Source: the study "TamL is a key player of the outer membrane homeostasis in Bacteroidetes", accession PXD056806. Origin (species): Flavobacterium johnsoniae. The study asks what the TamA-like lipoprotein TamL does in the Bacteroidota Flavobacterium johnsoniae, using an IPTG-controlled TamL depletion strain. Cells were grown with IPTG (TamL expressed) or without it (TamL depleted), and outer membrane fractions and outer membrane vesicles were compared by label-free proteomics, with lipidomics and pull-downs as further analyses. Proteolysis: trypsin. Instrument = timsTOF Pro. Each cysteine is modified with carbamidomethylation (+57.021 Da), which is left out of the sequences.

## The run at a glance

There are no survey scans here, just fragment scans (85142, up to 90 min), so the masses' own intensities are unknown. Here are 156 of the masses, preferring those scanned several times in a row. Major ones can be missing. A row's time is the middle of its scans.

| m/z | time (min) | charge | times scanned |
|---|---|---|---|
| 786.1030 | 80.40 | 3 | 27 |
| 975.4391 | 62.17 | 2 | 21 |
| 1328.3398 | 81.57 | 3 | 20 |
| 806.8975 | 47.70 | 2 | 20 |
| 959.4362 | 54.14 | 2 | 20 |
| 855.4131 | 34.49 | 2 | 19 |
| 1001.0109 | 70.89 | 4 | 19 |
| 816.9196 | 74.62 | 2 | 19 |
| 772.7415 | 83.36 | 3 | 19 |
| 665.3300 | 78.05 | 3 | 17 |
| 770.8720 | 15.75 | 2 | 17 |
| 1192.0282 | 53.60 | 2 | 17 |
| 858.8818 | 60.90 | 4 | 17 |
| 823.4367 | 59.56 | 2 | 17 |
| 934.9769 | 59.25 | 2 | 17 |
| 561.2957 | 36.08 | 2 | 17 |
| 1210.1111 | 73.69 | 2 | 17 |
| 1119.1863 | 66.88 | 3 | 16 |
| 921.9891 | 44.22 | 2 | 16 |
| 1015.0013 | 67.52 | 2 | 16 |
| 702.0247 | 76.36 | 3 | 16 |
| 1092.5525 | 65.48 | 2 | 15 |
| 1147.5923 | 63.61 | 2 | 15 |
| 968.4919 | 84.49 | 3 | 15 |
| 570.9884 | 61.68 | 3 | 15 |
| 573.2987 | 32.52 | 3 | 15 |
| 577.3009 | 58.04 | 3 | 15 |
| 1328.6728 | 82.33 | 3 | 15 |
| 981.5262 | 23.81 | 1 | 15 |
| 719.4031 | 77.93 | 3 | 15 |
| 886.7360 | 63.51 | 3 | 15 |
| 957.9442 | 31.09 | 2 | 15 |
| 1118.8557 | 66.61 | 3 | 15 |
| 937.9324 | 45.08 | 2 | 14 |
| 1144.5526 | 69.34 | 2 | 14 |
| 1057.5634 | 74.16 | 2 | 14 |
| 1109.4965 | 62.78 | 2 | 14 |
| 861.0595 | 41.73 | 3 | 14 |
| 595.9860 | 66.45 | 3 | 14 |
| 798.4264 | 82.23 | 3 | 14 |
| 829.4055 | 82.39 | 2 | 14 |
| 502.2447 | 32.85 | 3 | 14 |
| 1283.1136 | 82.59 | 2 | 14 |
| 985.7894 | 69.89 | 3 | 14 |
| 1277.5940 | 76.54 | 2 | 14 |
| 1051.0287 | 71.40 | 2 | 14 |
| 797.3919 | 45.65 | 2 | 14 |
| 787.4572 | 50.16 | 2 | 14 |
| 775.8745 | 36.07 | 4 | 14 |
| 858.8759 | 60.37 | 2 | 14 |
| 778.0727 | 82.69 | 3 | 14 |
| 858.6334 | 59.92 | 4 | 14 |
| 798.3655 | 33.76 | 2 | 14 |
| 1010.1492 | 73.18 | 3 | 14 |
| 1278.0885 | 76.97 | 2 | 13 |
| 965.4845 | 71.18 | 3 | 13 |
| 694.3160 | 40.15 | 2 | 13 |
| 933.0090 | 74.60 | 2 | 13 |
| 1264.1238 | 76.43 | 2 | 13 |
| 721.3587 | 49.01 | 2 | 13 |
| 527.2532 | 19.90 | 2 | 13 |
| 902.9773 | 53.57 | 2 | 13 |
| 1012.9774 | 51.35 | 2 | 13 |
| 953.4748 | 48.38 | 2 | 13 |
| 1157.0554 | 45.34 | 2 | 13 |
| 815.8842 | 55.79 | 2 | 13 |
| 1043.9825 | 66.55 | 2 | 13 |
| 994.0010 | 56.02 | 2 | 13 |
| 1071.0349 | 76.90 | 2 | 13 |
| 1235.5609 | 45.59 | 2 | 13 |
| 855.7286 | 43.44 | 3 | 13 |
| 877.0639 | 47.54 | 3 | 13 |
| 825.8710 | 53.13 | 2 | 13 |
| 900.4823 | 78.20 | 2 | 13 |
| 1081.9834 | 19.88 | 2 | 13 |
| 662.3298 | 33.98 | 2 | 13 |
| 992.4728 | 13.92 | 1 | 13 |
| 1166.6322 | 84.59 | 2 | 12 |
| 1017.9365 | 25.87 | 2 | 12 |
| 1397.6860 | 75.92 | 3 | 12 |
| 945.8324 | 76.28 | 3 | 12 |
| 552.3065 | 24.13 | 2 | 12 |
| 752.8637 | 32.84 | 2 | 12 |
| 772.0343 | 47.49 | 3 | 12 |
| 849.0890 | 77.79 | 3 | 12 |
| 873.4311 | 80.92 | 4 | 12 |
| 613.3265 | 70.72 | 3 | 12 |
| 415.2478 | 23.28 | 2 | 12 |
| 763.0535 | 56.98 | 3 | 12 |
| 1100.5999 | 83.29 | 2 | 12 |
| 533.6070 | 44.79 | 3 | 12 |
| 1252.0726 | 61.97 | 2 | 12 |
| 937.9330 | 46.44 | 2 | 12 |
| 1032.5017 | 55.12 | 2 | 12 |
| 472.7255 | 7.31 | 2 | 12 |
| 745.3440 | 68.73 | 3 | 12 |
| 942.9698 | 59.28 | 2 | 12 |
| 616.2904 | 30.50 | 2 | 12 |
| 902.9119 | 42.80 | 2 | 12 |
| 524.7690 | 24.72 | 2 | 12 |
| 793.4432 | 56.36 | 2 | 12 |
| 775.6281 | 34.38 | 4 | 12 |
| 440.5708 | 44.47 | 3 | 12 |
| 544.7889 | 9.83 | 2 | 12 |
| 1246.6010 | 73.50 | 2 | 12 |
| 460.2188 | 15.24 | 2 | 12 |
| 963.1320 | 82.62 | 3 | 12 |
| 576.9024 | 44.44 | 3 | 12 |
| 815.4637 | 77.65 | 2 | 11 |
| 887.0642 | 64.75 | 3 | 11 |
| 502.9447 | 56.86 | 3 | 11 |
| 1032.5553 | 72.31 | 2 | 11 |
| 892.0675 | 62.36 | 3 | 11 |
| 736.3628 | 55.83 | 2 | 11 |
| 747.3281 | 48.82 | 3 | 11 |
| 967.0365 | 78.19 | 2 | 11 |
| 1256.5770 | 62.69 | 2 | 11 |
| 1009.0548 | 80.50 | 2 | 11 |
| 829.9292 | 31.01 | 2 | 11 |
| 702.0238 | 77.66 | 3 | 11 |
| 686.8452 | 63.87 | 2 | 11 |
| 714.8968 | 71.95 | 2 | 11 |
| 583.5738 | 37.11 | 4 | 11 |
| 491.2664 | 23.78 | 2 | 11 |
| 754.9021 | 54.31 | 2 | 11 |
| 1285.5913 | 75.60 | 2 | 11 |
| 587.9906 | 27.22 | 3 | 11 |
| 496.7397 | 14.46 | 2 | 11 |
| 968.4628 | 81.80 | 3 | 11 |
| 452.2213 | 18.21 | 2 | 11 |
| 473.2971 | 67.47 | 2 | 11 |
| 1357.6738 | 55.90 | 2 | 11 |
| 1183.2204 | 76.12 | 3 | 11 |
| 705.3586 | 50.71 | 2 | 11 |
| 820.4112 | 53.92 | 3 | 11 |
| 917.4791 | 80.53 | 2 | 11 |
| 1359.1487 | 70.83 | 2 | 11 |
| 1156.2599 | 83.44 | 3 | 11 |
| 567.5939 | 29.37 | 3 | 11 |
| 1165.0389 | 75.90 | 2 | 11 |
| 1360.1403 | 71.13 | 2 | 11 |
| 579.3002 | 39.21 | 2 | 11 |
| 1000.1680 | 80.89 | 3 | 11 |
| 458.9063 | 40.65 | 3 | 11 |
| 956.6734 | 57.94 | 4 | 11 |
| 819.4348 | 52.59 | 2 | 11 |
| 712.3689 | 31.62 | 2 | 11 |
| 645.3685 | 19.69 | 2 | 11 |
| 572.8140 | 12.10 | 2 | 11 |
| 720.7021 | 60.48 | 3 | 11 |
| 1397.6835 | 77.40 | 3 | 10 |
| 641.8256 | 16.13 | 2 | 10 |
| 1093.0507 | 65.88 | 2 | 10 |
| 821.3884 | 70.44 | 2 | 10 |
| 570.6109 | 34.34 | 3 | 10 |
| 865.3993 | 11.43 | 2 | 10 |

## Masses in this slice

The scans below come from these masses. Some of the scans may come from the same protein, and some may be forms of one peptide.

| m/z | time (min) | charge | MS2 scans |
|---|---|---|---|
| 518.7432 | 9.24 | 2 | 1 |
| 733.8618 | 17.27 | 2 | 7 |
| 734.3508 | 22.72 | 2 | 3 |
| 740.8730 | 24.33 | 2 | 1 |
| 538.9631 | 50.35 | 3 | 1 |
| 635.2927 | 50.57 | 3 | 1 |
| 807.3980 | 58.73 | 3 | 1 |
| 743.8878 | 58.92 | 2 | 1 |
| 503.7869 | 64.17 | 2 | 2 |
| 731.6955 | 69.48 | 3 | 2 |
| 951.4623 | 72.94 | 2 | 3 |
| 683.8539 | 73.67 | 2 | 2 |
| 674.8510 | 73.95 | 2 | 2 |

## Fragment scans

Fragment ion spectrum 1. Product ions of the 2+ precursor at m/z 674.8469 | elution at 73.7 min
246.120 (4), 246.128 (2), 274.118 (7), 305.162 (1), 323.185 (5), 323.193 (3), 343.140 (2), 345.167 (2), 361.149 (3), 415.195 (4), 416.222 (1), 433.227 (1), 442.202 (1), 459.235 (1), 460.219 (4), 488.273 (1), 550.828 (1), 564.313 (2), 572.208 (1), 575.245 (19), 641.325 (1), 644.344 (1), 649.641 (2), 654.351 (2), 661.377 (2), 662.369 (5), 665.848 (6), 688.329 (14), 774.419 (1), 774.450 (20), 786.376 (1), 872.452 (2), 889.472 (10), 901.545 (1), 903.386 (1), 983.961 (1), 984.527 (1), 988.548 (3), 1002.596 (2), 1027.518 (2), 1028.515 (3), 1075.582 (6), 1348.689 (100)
Peak assignments: nothing assigned
Best match: not identified

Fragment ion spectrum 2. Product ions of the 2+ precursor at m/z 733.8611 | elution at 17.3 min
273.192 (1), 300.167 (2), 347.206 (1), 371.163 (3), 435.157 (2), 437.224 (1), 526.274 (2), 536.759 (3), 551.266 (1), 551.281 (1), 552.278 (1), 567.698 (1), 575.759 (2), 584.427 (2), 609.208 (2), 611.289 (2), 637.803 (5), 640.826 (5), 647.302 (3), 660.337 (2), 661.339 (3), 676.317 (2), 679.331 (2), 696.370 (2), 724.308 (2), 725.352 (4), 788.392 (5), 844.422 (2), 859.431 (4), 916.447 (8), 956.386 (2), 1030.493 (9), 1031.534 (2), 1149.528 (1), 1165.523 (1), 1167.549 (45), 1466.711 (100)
Peak assignments: 347.206 y3 +TAR | 660.337 y6 +PTD | 788.392 y7 +Q | 859.431 y8 +A | 916.447 y9 +G | 1030.493 y10 +N | 1167.549 y11 +H | 640.826 y12 2+ +L | 300.167 b2 +WL | 437.224 b3 +H | 551.266 b4 +N | 679.331 b6 +GA | 611.289 b11 2+ | 1149.528 y11-H2O | 575.759 y11-NH3 2+ | 637.803 b12-H2O 2+ | 725.352 parent-NH3 2+ | 1466.711 parent
Best match: WLHNGAQPTDTAR
Estimated confidence: 0.99
From: Small ribosomal subunit protein bS16 (rpsP, A5FKD9)

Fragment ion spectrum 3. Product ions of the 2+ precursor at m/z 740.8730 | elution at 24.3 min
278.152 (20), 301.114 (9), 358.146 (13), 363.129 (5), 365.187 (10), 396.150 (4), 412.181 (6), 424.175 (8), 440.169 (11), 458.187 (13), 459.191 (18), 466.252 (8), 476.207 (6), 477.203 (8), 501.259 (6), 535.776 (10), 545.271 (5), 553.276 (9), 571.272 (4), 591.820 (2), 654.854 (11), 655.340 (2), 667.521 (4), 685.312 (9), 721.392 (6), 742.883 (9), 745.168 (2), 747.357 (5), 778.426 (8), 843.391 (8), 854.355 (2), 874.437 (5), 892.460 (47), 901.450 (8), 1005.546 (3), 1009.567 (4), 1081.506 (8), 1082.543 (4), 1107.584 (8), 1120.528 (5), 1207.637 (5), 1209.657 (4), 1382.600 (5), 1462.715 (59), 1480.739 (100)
Peak assignments: 278.152 y2 +MK | 365.187 y3 +S | 721.392 y6 +EKV | 778.426 y7 +G | 892.460 y8 +N | 1005.546 y9 +L | 1207.637 y11 +TT | 654.854 y12 2+ +T | 476.207 b5 | 874.437 y8-H2O | 458.187 b5-H2O | 571.272 b6-H2O | 685.312 b7-H2O | 1480.739 parent | 301.114 int. NGE
Best match: DGTTTLNGEKVSMK
Estimated confidence: 0.99
From: Outer membrane protein beta-barrel domain-containing protein (SAMN05444388_101630, A0A1M6QHY4)

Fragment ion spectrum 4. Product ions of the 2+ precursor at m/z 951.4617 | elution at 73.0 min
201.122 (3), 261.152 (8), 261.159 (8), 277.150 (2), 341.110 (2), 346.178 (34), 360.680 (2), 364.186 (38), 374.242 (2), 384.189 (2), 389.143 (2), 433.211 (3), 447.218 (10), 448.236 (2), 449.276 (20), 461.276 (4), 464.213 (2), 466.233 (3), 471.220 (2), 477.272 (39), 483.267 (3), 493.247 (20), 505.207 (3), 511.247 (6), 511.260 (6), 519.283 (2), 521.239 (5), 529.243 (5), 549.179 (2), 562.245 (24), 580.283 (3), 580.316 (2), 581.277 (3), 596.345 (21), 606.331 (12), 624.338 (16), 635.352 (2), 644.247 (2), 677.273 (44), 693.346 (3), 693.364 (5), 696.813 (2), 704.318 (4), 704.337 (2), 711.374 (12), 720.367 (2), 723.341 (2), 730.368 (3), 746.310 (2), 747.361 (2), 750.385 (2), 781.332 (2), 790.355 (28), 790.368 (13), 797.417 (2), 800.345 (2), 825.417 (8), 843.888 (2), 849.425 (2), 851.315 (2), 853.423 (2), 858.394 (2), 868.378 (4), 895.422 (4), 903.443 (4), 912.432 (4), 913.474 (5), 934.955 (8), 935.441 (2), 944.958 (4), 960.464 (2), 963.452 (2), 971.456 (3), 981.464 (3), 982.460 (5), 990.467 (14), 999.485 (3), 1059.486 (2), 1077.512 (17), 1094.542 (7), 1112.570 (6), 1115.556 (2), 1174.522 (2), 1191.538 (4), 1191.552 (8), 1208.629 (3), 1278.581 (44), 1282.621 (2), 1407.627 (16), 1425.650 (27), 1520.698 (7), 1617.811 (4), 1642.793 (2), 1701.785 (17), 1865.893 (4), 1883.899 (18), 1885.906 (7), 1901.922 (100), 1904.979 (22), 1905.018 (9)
Peak assignments: 261.159 y2 +NK | 447.218 y4 +GE | 562.245 y5 +D | 677.273 y6 +D | 790.355 y7 +L | 903.443 y8 +I | 990.467 y9 +S | 1077.512 y10 +S | 1191.552 y11 +N | 1278.581 y12 +S | 1425.650 y13 +F | 1701.785 y15 +YL | 201.122 b2 +LS | 364.186 b3 +Y | 477.272 b4 +L | 624.338 b5 +F | 711.374 b6 +S | 825.417 b7 +N | 912.432 b8 +S | 999.485 b9 +S | 1112.570 b10 +I | 1059.486 y10-H2O | 1174.522 y11-NH3 | 1407.627 y13-H2O | 704.318 y13-H2O 2+ | 1520.698 y14-H2O | 346.178 b3-H2O | 606.331 b5-H2O | 693.364 b6-H2O | 895.422 b8-NH3 | 981.464 b9-H2O | 982.460 b9-NH3 | 1094.542 b10-H2O | 1208.629 b11-NH3 | 449.276 a4 | 596.345 a5 | 797.417 a7 | 1901.922 parent
Best match: LSYLFSNSSILDDGENK
Estimated confidence: 0.99
From: Outer membrane protein beta-barrel domain-containing protein (SAMN05444388_101630, A0A1M6QHY4)

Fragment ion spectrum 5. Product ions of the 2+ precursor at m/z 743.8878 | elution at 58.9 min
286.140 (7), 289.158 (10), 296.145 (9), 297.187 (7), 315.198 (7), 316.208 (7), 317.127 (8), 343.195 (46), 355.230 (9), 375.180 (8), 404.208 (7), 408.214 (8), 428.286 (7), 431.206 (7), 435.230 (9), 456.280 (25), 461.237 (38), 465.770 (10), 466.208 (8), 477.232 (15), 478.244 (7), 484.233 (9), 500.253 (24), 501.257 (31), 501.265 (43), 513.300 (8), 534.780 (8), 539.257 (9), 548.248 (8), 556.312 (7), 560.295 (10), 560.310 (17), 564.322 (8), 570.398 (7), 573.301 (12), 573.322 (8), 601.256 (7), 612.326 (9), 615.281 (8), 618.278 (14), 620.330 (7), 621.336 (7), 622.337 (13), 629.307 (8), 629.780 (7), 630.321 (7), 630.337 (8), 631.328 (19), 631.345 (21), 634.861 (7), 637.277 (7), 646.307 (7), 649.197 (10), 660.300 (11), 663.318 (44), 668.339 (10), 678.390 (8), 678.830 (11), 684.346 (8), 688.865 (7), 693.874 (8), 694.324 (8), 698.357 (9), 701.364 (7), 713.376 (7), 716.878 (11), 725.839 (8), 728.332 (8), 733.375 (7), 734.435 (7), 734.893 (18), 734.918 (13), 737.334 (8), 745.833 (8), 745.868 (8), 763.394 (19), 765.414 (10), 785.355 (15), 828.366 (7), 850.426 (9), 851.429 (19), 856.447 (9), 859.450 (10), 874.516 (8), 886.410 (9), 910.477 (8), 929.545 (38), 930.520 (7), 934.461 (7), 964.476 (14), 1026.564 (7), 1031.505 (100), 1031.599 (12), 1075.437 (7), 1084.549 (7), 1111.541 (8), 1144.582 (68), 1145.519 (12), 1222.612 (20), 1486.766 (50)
Peak assignments: 461.237 y4 | 560.310 y5 +V | 631.345 y6 +A | 859.450 y8 +DL | 1031.505 y10 +GD | 1144.582 y11 +L | 343.195 b4 | 456.280 b5 +L | 513.300 b6 +G | 856.447 b9 +DDL | 1026.564 b11 +AV | 620.330 y12-H2O 2+ | 428.286 a5 | 734.893 parent-H2O 2+ | 286.140 int. LGD
Best match: TAGILGDDLAVNAEK
Estimated confidence: 0.99
From: DUF808 domain-containing protein (BKM63_15165, A0A1J7BR32)

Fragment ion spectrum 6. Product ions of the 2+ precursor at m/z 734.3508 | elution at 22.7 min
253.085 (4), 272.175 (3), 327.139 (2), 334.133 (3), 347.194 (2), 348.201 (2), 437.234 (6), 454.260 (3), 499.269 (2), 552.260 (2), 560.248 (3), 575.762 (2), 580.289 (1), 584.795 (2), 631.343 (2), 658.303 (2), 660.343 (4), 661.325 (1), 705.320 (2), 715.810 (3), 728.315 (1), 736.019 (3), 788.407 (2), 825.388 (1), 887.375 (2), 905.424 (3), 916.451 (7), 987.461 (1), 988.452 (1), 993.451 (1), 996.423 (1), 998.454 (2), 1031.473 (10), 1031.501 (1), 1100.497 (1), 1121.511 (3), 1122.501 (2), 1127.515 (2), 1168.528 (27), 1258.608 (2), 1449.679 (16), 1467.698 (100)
Against scan 2, the neutral mass is about 0.98 Da heavier. Recurring here: that scan's b3, y6 and y9. Moved by the same mass: scan 2's b4 to 552.260, y10 to 1031.473, y11 to 1168.528.
Peak assignments: 660.343 y6 | 916.451 y9 +GAQ | 1031.473 y10 +N(deam) | 1168.528 y11 +H | 437.234 b3 +WLH | 552.260 b4 +N(deam) | 905.424 b8 | 1121.511 b10 +TD | 575.762 y11-H2O 2+ | 988.452 b9-H2O | 272.175 a2 | 1467.698 parent
Best match: WLHN(deam)GAQPTDTAR
Estimated confidence: 0.99
From: Small ribosomal subunit protein bS16 (rpsP, A5FKD9)

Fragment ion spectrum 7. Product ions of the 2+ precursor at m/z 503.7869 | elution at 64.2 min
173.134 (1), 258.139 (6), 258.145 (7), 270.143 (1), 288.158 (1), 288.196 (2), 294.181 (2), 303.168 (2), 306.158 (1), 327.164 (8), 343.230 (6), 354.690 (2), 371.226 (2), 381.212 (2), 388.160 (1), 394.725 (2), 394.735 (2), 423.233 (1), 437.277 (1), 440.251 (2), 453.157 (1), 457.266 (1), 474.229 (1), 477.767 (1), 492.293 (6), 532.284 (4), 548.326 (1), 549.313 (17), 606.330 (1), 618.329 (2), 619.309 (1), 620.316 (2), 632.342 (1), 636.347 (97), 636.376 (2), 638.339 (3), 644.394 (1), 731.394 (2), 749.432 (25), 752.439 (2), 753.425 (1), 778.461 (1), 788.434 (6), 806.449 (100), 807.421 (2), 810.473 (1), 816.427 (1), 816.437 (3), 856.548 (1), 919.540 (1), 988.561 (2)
Peak assignments: 492.293 y4 | 549.313 y5 +G | 636.347 y6 +S | 749.432 y7 +L | 806.449 y8 +G | 919.540 y9 +L | 258.145 b3 +SLG | 371.226 b4 +L | 532.284 y5-NH3 | 618.329 y6-H2O | 788.434 y8-H2O | 394.725 y8-H2O 2+ | 440.251 b5-H2O
Best match: SLGLSGGFLR
Estimated confidence: 0.99
From: Outer membrane protein beta-barrel domain-containing protein (SAMN05444388_101630, A0A1M6QHY4)

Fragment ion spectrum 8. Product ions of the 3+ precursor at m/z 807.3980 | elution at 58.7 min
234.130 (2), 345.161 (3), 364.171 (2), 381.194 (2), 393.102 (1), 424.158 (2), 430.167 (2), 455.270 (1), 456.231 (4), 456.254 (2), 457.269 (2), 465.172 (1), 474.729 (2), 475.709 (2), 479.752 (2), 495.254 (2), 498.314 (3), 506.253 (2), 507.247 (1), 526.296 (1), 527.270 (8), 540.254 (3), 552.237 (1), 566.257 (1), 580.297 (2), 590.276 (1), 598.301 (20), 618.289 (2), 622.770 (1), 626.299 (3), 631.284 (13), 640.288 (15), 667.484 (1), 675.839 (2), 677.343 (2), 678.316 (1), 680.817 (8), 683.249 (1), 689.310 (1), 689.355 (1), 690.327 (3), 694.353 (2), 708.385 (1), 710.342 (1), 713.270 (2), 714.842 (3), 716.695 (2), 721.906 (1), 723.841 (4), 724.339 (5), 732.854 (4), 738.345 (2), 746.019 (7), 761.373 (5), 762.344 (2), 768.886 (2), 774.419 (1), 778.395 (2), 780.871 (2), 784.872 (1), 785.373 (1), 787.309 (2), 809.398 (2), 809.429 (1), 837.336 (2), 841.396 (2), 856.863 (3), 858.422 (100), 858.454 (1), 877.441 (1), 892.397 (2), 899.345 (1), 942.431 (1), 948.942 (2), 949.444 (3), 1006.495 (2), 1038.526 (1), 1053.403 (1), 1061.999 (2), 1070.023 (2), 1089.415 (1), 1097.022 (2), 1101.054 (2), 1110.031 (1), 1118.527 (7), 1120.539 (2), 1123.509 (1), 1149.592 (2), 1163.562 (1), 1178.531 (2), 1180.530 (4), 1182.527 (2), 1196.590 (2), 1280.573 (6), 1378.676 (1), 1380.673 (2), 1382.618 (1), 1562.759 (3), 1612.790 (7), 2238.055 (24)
Peak assignments: 456.231 y4 | 527.270 y5 +A | 598.301 y6 +A | 761.373 y7 +Y | 381.194 y7 2+ | 858.422 y8 +P | 1070.023 y20 2+ | 1118.527 y21 2+ +P | 746.019 y21 3+ | 526.296 b5 | 1562.759 b15 | 580.297 y6-H2O | 841.396 y8-NH3 | 1110.031 y21-NH3 2+ | 723.841 b14-NH3 2+ | 498.314 a5 | 455.270 int. IPML | 724.339 b14-NH3 2+ M+1
Best match: AIPMLLAHGNNDDTVPYAAGSHR
Estimated confidence: 0.90
From: Esterase/lipase-like protein (Fjoh_0134, A5FNQ1)

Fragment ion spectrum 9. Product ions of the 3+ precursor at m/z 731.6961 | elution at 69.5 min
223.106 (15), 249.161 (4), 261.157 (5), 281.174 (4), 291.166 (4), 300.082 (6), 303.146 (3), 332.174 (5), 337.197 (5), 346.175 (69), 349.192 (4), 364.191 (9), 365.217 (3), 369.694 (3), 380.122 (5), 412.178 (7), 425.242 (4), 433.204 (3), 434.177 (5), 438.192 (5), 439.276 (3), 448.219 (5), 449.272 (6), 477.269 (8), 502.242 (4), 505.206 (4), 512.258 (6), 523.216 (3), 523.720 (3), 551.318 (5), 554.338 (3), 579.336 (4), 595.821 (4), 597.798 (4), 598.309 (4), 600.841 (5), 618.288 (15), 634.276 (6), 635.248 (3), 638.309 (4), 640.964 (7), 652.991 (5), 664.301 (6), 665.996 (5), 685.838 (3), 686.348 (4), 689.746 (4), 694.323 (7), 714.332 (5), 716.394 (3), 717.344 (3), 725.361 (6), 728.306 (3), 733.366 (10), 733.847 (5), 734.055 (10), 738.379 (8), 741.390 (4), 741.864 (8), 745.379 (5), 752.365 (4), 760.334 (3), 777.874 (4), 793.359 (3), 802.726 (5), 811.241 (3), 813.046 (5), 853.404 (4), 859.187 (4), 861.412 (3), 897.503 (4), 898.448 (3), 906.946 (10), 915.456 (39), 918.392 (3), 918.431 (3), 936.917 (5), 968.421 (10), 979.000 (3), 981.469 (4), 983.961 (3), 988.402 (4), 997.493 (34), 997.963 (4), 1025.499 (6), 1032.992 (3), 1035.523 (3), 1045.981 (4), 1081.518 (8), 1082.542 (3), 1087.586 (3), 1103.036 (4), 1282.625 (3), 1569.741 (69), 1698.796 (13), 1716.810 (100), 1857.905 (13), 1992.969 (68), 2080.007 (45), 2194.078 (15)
Relative to scan 4, this peptide measures about 291.16 Da heavier. The peaks in common include scan 4's b3 and b4. Moved by the same mass: that scan's y4 to 738.379 (y6 here), y5 to 853.404 (y7 here), y6 to 968.421 (y8 here), y7 to 1081.518 (y9 here), y12 to 1569.741 (y14 here).
Peak assignments: 738.379 y6 | 369.694 y6 2+ | 853.404 y7 +D | 968.421 y8 +D | 1081.518 y9 +L | 597.798 y10 2+ +I | 741.864 y13 2+ +NSS | 1569.741 y14 +S | 1716.810 y15 +F | 915.456 y16 2+ +L | 1992.969 y17 +Y | 2080.007 y18 +S | 364.191 b3 +LSY | 477.269 b4 +L | 332.174 y5-H2O 2+ | 1698.796 y15-H2O | 906.946 y16-NH3 2+ | 346.175 b3-H2O | 981.469 b9-H2O
Best match: LSYLFSNSSILDDGENKYK
Estimated confidence: 0.99
From: Outer membrane protein beta-barrel domain-containing protein (SAMN05444388_101630, A0A1M6QHY4)

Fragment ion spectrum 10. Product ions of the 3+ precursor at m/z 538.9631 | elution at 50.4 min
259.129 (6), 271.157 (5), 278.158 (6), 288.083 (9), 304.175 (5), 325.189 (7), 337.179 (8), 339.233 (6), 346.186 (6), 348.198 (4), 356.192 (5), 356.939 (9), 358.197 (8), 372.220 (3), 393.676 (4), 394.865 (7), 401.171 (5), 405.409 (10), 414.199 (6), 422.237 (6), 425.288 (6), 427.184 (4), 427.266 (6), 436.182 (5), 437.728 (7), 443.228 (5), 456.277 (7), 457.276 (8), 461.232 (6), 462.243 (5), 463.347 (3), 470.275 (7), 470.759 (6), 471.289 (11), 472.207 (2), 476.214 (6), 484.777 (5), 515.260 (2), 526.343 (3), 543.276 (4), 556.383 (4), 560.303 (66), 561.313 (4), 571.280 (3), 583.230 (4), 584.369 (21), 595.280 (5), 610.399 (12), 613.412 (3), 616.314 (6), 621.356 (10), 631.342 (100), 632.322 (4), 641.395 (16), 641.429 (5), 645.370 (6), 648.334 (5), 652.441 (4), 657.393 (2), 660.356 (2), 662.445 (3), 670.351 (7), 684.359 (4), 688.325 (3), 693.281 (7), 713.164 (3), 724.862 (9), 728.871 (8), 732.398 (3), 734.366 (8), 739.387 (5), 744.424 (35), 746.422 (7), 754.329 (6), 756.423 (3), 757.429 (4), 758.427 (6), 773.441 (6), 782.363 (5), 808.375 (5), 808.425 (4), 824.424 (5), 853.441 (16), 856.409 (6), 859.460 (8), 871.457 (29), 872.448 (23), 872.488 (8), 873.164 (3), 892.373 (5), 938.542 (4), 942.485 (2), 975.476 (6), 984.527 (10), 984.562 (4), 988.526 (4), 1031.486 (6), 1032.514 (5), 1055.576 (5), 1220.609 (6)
Relative to scan 5, this peptide measures about 128.11 Da heavier. The peaks in common include scan 5's y4, y5, y6, y8 and y10. Moved by the same mass: that scan's b6 to 641.395 (b7 here).
Peak assignments: 461.232 y4 | 560.303 y5 +V | 631.342 y6 +A | 744.424 y7 +L | 859.460 y8 +D | 1031.486 y10 +GD | 471.289 b5 | 584.369 b6 +L | 641.395 b7 +G | 756.423 b8 +D | 871.457 b9 +D | 984.527 b10 +L | 1055.576 b11 +A | 259.129 y2-NH3 | 443.228 y4-H2O | 543.276 y5-NH3 | 684.359 y14-H2O 2+ | 739.387 b8-NH3 | 853.441 b9-H2O | 556.383 a6 | 288.083 int. GDD | 356.192 int. AVNA | 414.199 int. VNAE
Best match: KTAGILGDDLAVNAEK
Estimated confidence: 0.99
From: DUF808 domain-containing protein (BKM63_15165, A0A1J7BR32)

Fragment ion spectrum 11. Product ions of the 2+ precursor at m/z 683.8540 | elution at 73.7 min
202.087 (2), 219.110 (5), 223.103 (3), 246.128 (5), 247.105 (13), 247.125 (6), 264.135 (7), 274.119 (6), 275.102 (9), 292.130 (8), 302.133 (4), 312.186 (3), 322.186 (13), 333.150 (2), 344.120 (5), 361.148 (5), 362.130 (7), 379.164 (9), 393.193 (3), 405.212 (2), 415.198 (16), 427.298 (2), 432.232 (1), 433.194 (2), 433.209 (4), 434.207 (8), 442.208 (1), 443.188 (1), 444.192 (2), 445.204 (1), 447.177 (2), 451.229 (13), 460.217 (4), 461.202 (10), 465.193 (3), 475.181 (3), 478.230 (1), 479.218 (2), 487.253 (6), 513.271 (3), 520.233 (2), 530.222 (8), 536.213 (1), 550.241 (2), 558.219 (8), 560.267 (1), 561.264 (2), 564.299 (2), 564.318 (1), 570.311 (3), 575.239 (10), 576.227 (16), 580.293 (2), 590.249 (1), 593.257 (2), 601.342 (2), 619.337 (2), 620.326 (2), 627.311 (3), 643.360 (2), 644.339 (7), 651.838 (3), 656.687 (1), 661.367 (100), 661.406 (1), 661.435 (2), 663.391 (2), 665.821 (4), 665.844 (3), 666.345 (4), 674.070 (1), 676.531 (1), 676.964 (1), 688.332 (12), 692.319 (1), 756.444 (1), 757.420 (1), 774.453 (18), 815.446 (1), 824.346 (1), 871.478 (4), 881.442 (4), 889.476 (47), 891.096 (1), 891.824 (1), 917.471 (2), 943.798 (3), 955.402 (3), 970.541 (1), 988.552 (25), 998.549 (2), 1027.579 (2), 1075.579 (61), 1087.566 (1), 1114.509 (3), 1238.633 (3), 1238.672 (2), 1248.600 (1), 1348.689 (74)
Peak assignments: 322.186 y2 +FR | 451.229 y3 +E | 564.318 y4 +I | 661.367 y5 +P | 774.453 y6 +L | 889.476 y7 +D | 988.552 y8 +V | 1075.579 y9 +S | 1238.633 y10 +Y | 292.130 b2 +QY | 379.164 b3 +S | 478.230 b4 +V | 593.257 b5 +D | 434.207 y3-NH3 | 643.360 y5-H2O | 644.339 y5-NH3 | 756.444 y6-H2O | 757.420 y6-NH3 | 871.478 y7-H2O | 970.541 y8-H2O | 274.119 b2-H2O | 275.102 b2-NH3 | 361.148 b3-H2O | 362.130 b3-NH3 | 460.217 b4-H2O | 461.202 b4-NH3 | 575.239 b5-H2O | 576.227 b5-NH3 | 688.332 b6-H2O | 264.135 a2 | 302.133 int. SVD | 487.253 int. PIEF
Best match: QYSVDLPIEFR
Estimated confidence: 0.99
From: Outer membrane protein beta-barrel domain-containing protein (SAMN05444388_101630, A0A1M6QHY4)

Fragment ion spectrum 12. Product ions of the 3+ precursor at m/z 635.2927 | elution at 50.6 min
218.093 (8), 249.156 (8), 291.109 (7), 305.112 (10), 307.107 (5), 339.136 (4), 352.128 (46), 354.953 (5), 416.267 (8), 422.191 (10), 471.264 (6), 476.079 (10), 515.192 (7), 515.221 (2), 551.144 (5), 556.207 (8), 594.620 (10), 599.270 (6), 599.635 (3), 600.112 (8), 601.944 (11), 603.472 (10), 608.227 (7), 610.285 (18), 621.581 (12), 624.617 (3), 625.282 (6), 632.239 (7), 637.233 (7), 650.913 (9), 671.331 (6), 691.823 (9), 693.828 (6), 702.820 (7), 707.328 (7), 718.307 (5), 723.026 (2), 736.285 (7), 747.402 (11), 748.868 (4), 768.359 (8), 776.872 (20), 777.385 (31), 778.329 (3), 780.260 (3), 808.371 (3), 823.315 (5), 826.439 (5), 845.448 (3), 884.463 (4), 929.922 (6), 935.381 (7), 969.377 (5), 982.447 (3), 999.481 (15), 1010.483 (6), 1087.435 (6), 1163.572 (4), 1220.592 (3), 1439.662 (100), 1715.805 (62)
Peak assignments: 416.267 y3 +QLR | 747.402 y6 +ETT | 884.463 y7 +H | 999.481 y8 +D | 610.285 y10 2+ +GY | 691.823 y11 2+ +Y | 1439.662 y12 +G | 776.872 y13 2+ +I | 1715.805 y14 +Y | 352.128 b3 +GMY | 982.447 y8-NH3 | 768.359 y13-NH3 2+
Best match: GMYIGYGYDHETTQLR
Estimated confidence: 0.99
From: Type IX secretion system membrane protein, PorP/SprF family (SAMN05444388_101268, A0A1M5G651)

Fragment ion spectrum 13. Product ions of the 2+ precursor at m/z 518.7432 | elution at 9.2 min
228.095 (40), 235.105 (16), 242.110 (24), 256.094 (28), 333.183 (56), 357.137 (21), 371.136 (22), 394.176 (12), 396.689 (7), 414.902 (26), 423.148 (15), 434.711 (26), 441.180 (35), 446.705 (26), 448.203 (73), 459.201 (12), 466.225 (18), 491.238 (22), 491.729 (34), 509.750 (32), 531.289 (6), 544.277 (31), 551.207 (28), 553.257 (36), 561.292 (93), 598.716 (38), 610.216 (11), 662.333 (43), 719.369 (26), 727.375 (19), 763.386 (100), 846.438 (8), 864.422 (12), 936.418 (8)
Against scan 3, this peptide measures about 444.26 Da lighter. Moved by the same mass: that scan's y8 to 448.203 (y4 here), y9 to 561.292 (y5 here), y11 to 763.386 (y7 here).
Peak assignments: 333.183 y3 +GEK | 448.203 y4 +N(deam) | 561.292 y5 +L | 662.333 y6 +T | 763.386 y7 +T | 864.422 y8 +T | 256.094 b3-H2O | 357.137 b4-H2O
Best match: DGTTTLN(deam)GEK
Estimated confidence: 0.99
From: Outer membrane protein beta-barrel domain-containing protein (SAMN05444388_101630, A0A1M6QHY4)

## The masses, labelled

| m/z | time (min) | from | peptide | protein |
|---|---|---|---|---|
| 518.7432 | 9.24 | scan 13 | DGTTTLN(deam)GEK | Outer membrane protein beta-barrel domain-containing protein (A0A1M6QHY4) |
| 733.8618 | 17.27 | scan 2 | WLHNGAQPTDTAR | rpsP |
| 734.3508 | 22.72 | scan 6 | WLHN(deam)GAQPTDTAR | rpsP |
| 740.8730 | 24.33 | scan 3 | DGTTTLNGEKVSMK | Outer membrane protein beta-barrel domain-containing protein (A0A1M6QHY4) |
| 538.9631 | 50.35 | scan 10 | KTAGILGDDLAVNAEK | DUF808 domain-containing protein (A0A1J7BR32) |
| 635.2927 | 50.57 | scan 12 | GMYIGYGYDHETTQLR | Type IX secretion system membrane protein, PorP/SprF family (A0A1M5G651) |
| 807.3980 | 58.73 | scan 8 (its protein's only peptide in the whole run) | AIPMLLAHGNNDDTVPYAAGSHR | Esterase/lipase-like protein (A5FNQ1) (rests on one peptide) |
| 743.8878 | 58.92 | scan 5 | TAGILGDDLAVNAEK | DUF808 domain-containing protein (A0A1J7BR32) |
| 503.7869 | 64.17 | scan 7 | SLGLSGGFLR | Outer membrane protein beta-barrel domain-containing protein (A0A1M6QHY4) |
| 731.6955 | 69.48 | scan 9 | LSYLFSNSSILDDGENKYK | Outer membrane protein beta-barrel domain-containing protein (A0A1M6QHY4) |
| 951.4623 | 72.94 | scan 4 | LSYLFSNSSILDDGENK | Outer membrane protein beta-barrel domain-containing protein (A0A1M6QHY4) |
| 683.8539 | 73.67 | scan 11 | QYSVDLPIEFR | Outer membrane protein beta-barrel domain-containing protein (A0A1M6QHY4) |
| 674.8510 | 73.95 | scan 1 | not assigned | - |

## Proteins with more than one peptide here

- Scans 3, 4, 7, 9, 11 and 13: 6 peptides of Outer membrane protein beta-barrel domain-containing protein (SAMN05444388_101630, A0A1M6QHY4). These scans cover residues 63-72, 126-136, 156-174 and 211-224 of its 235 residues.
- Scans 5 and 10: 2 peptides of DUF808 domain-containing protein (BKM63_15165, A0A1J7BR32). These scans cover residues 29-44 of its 293 residues.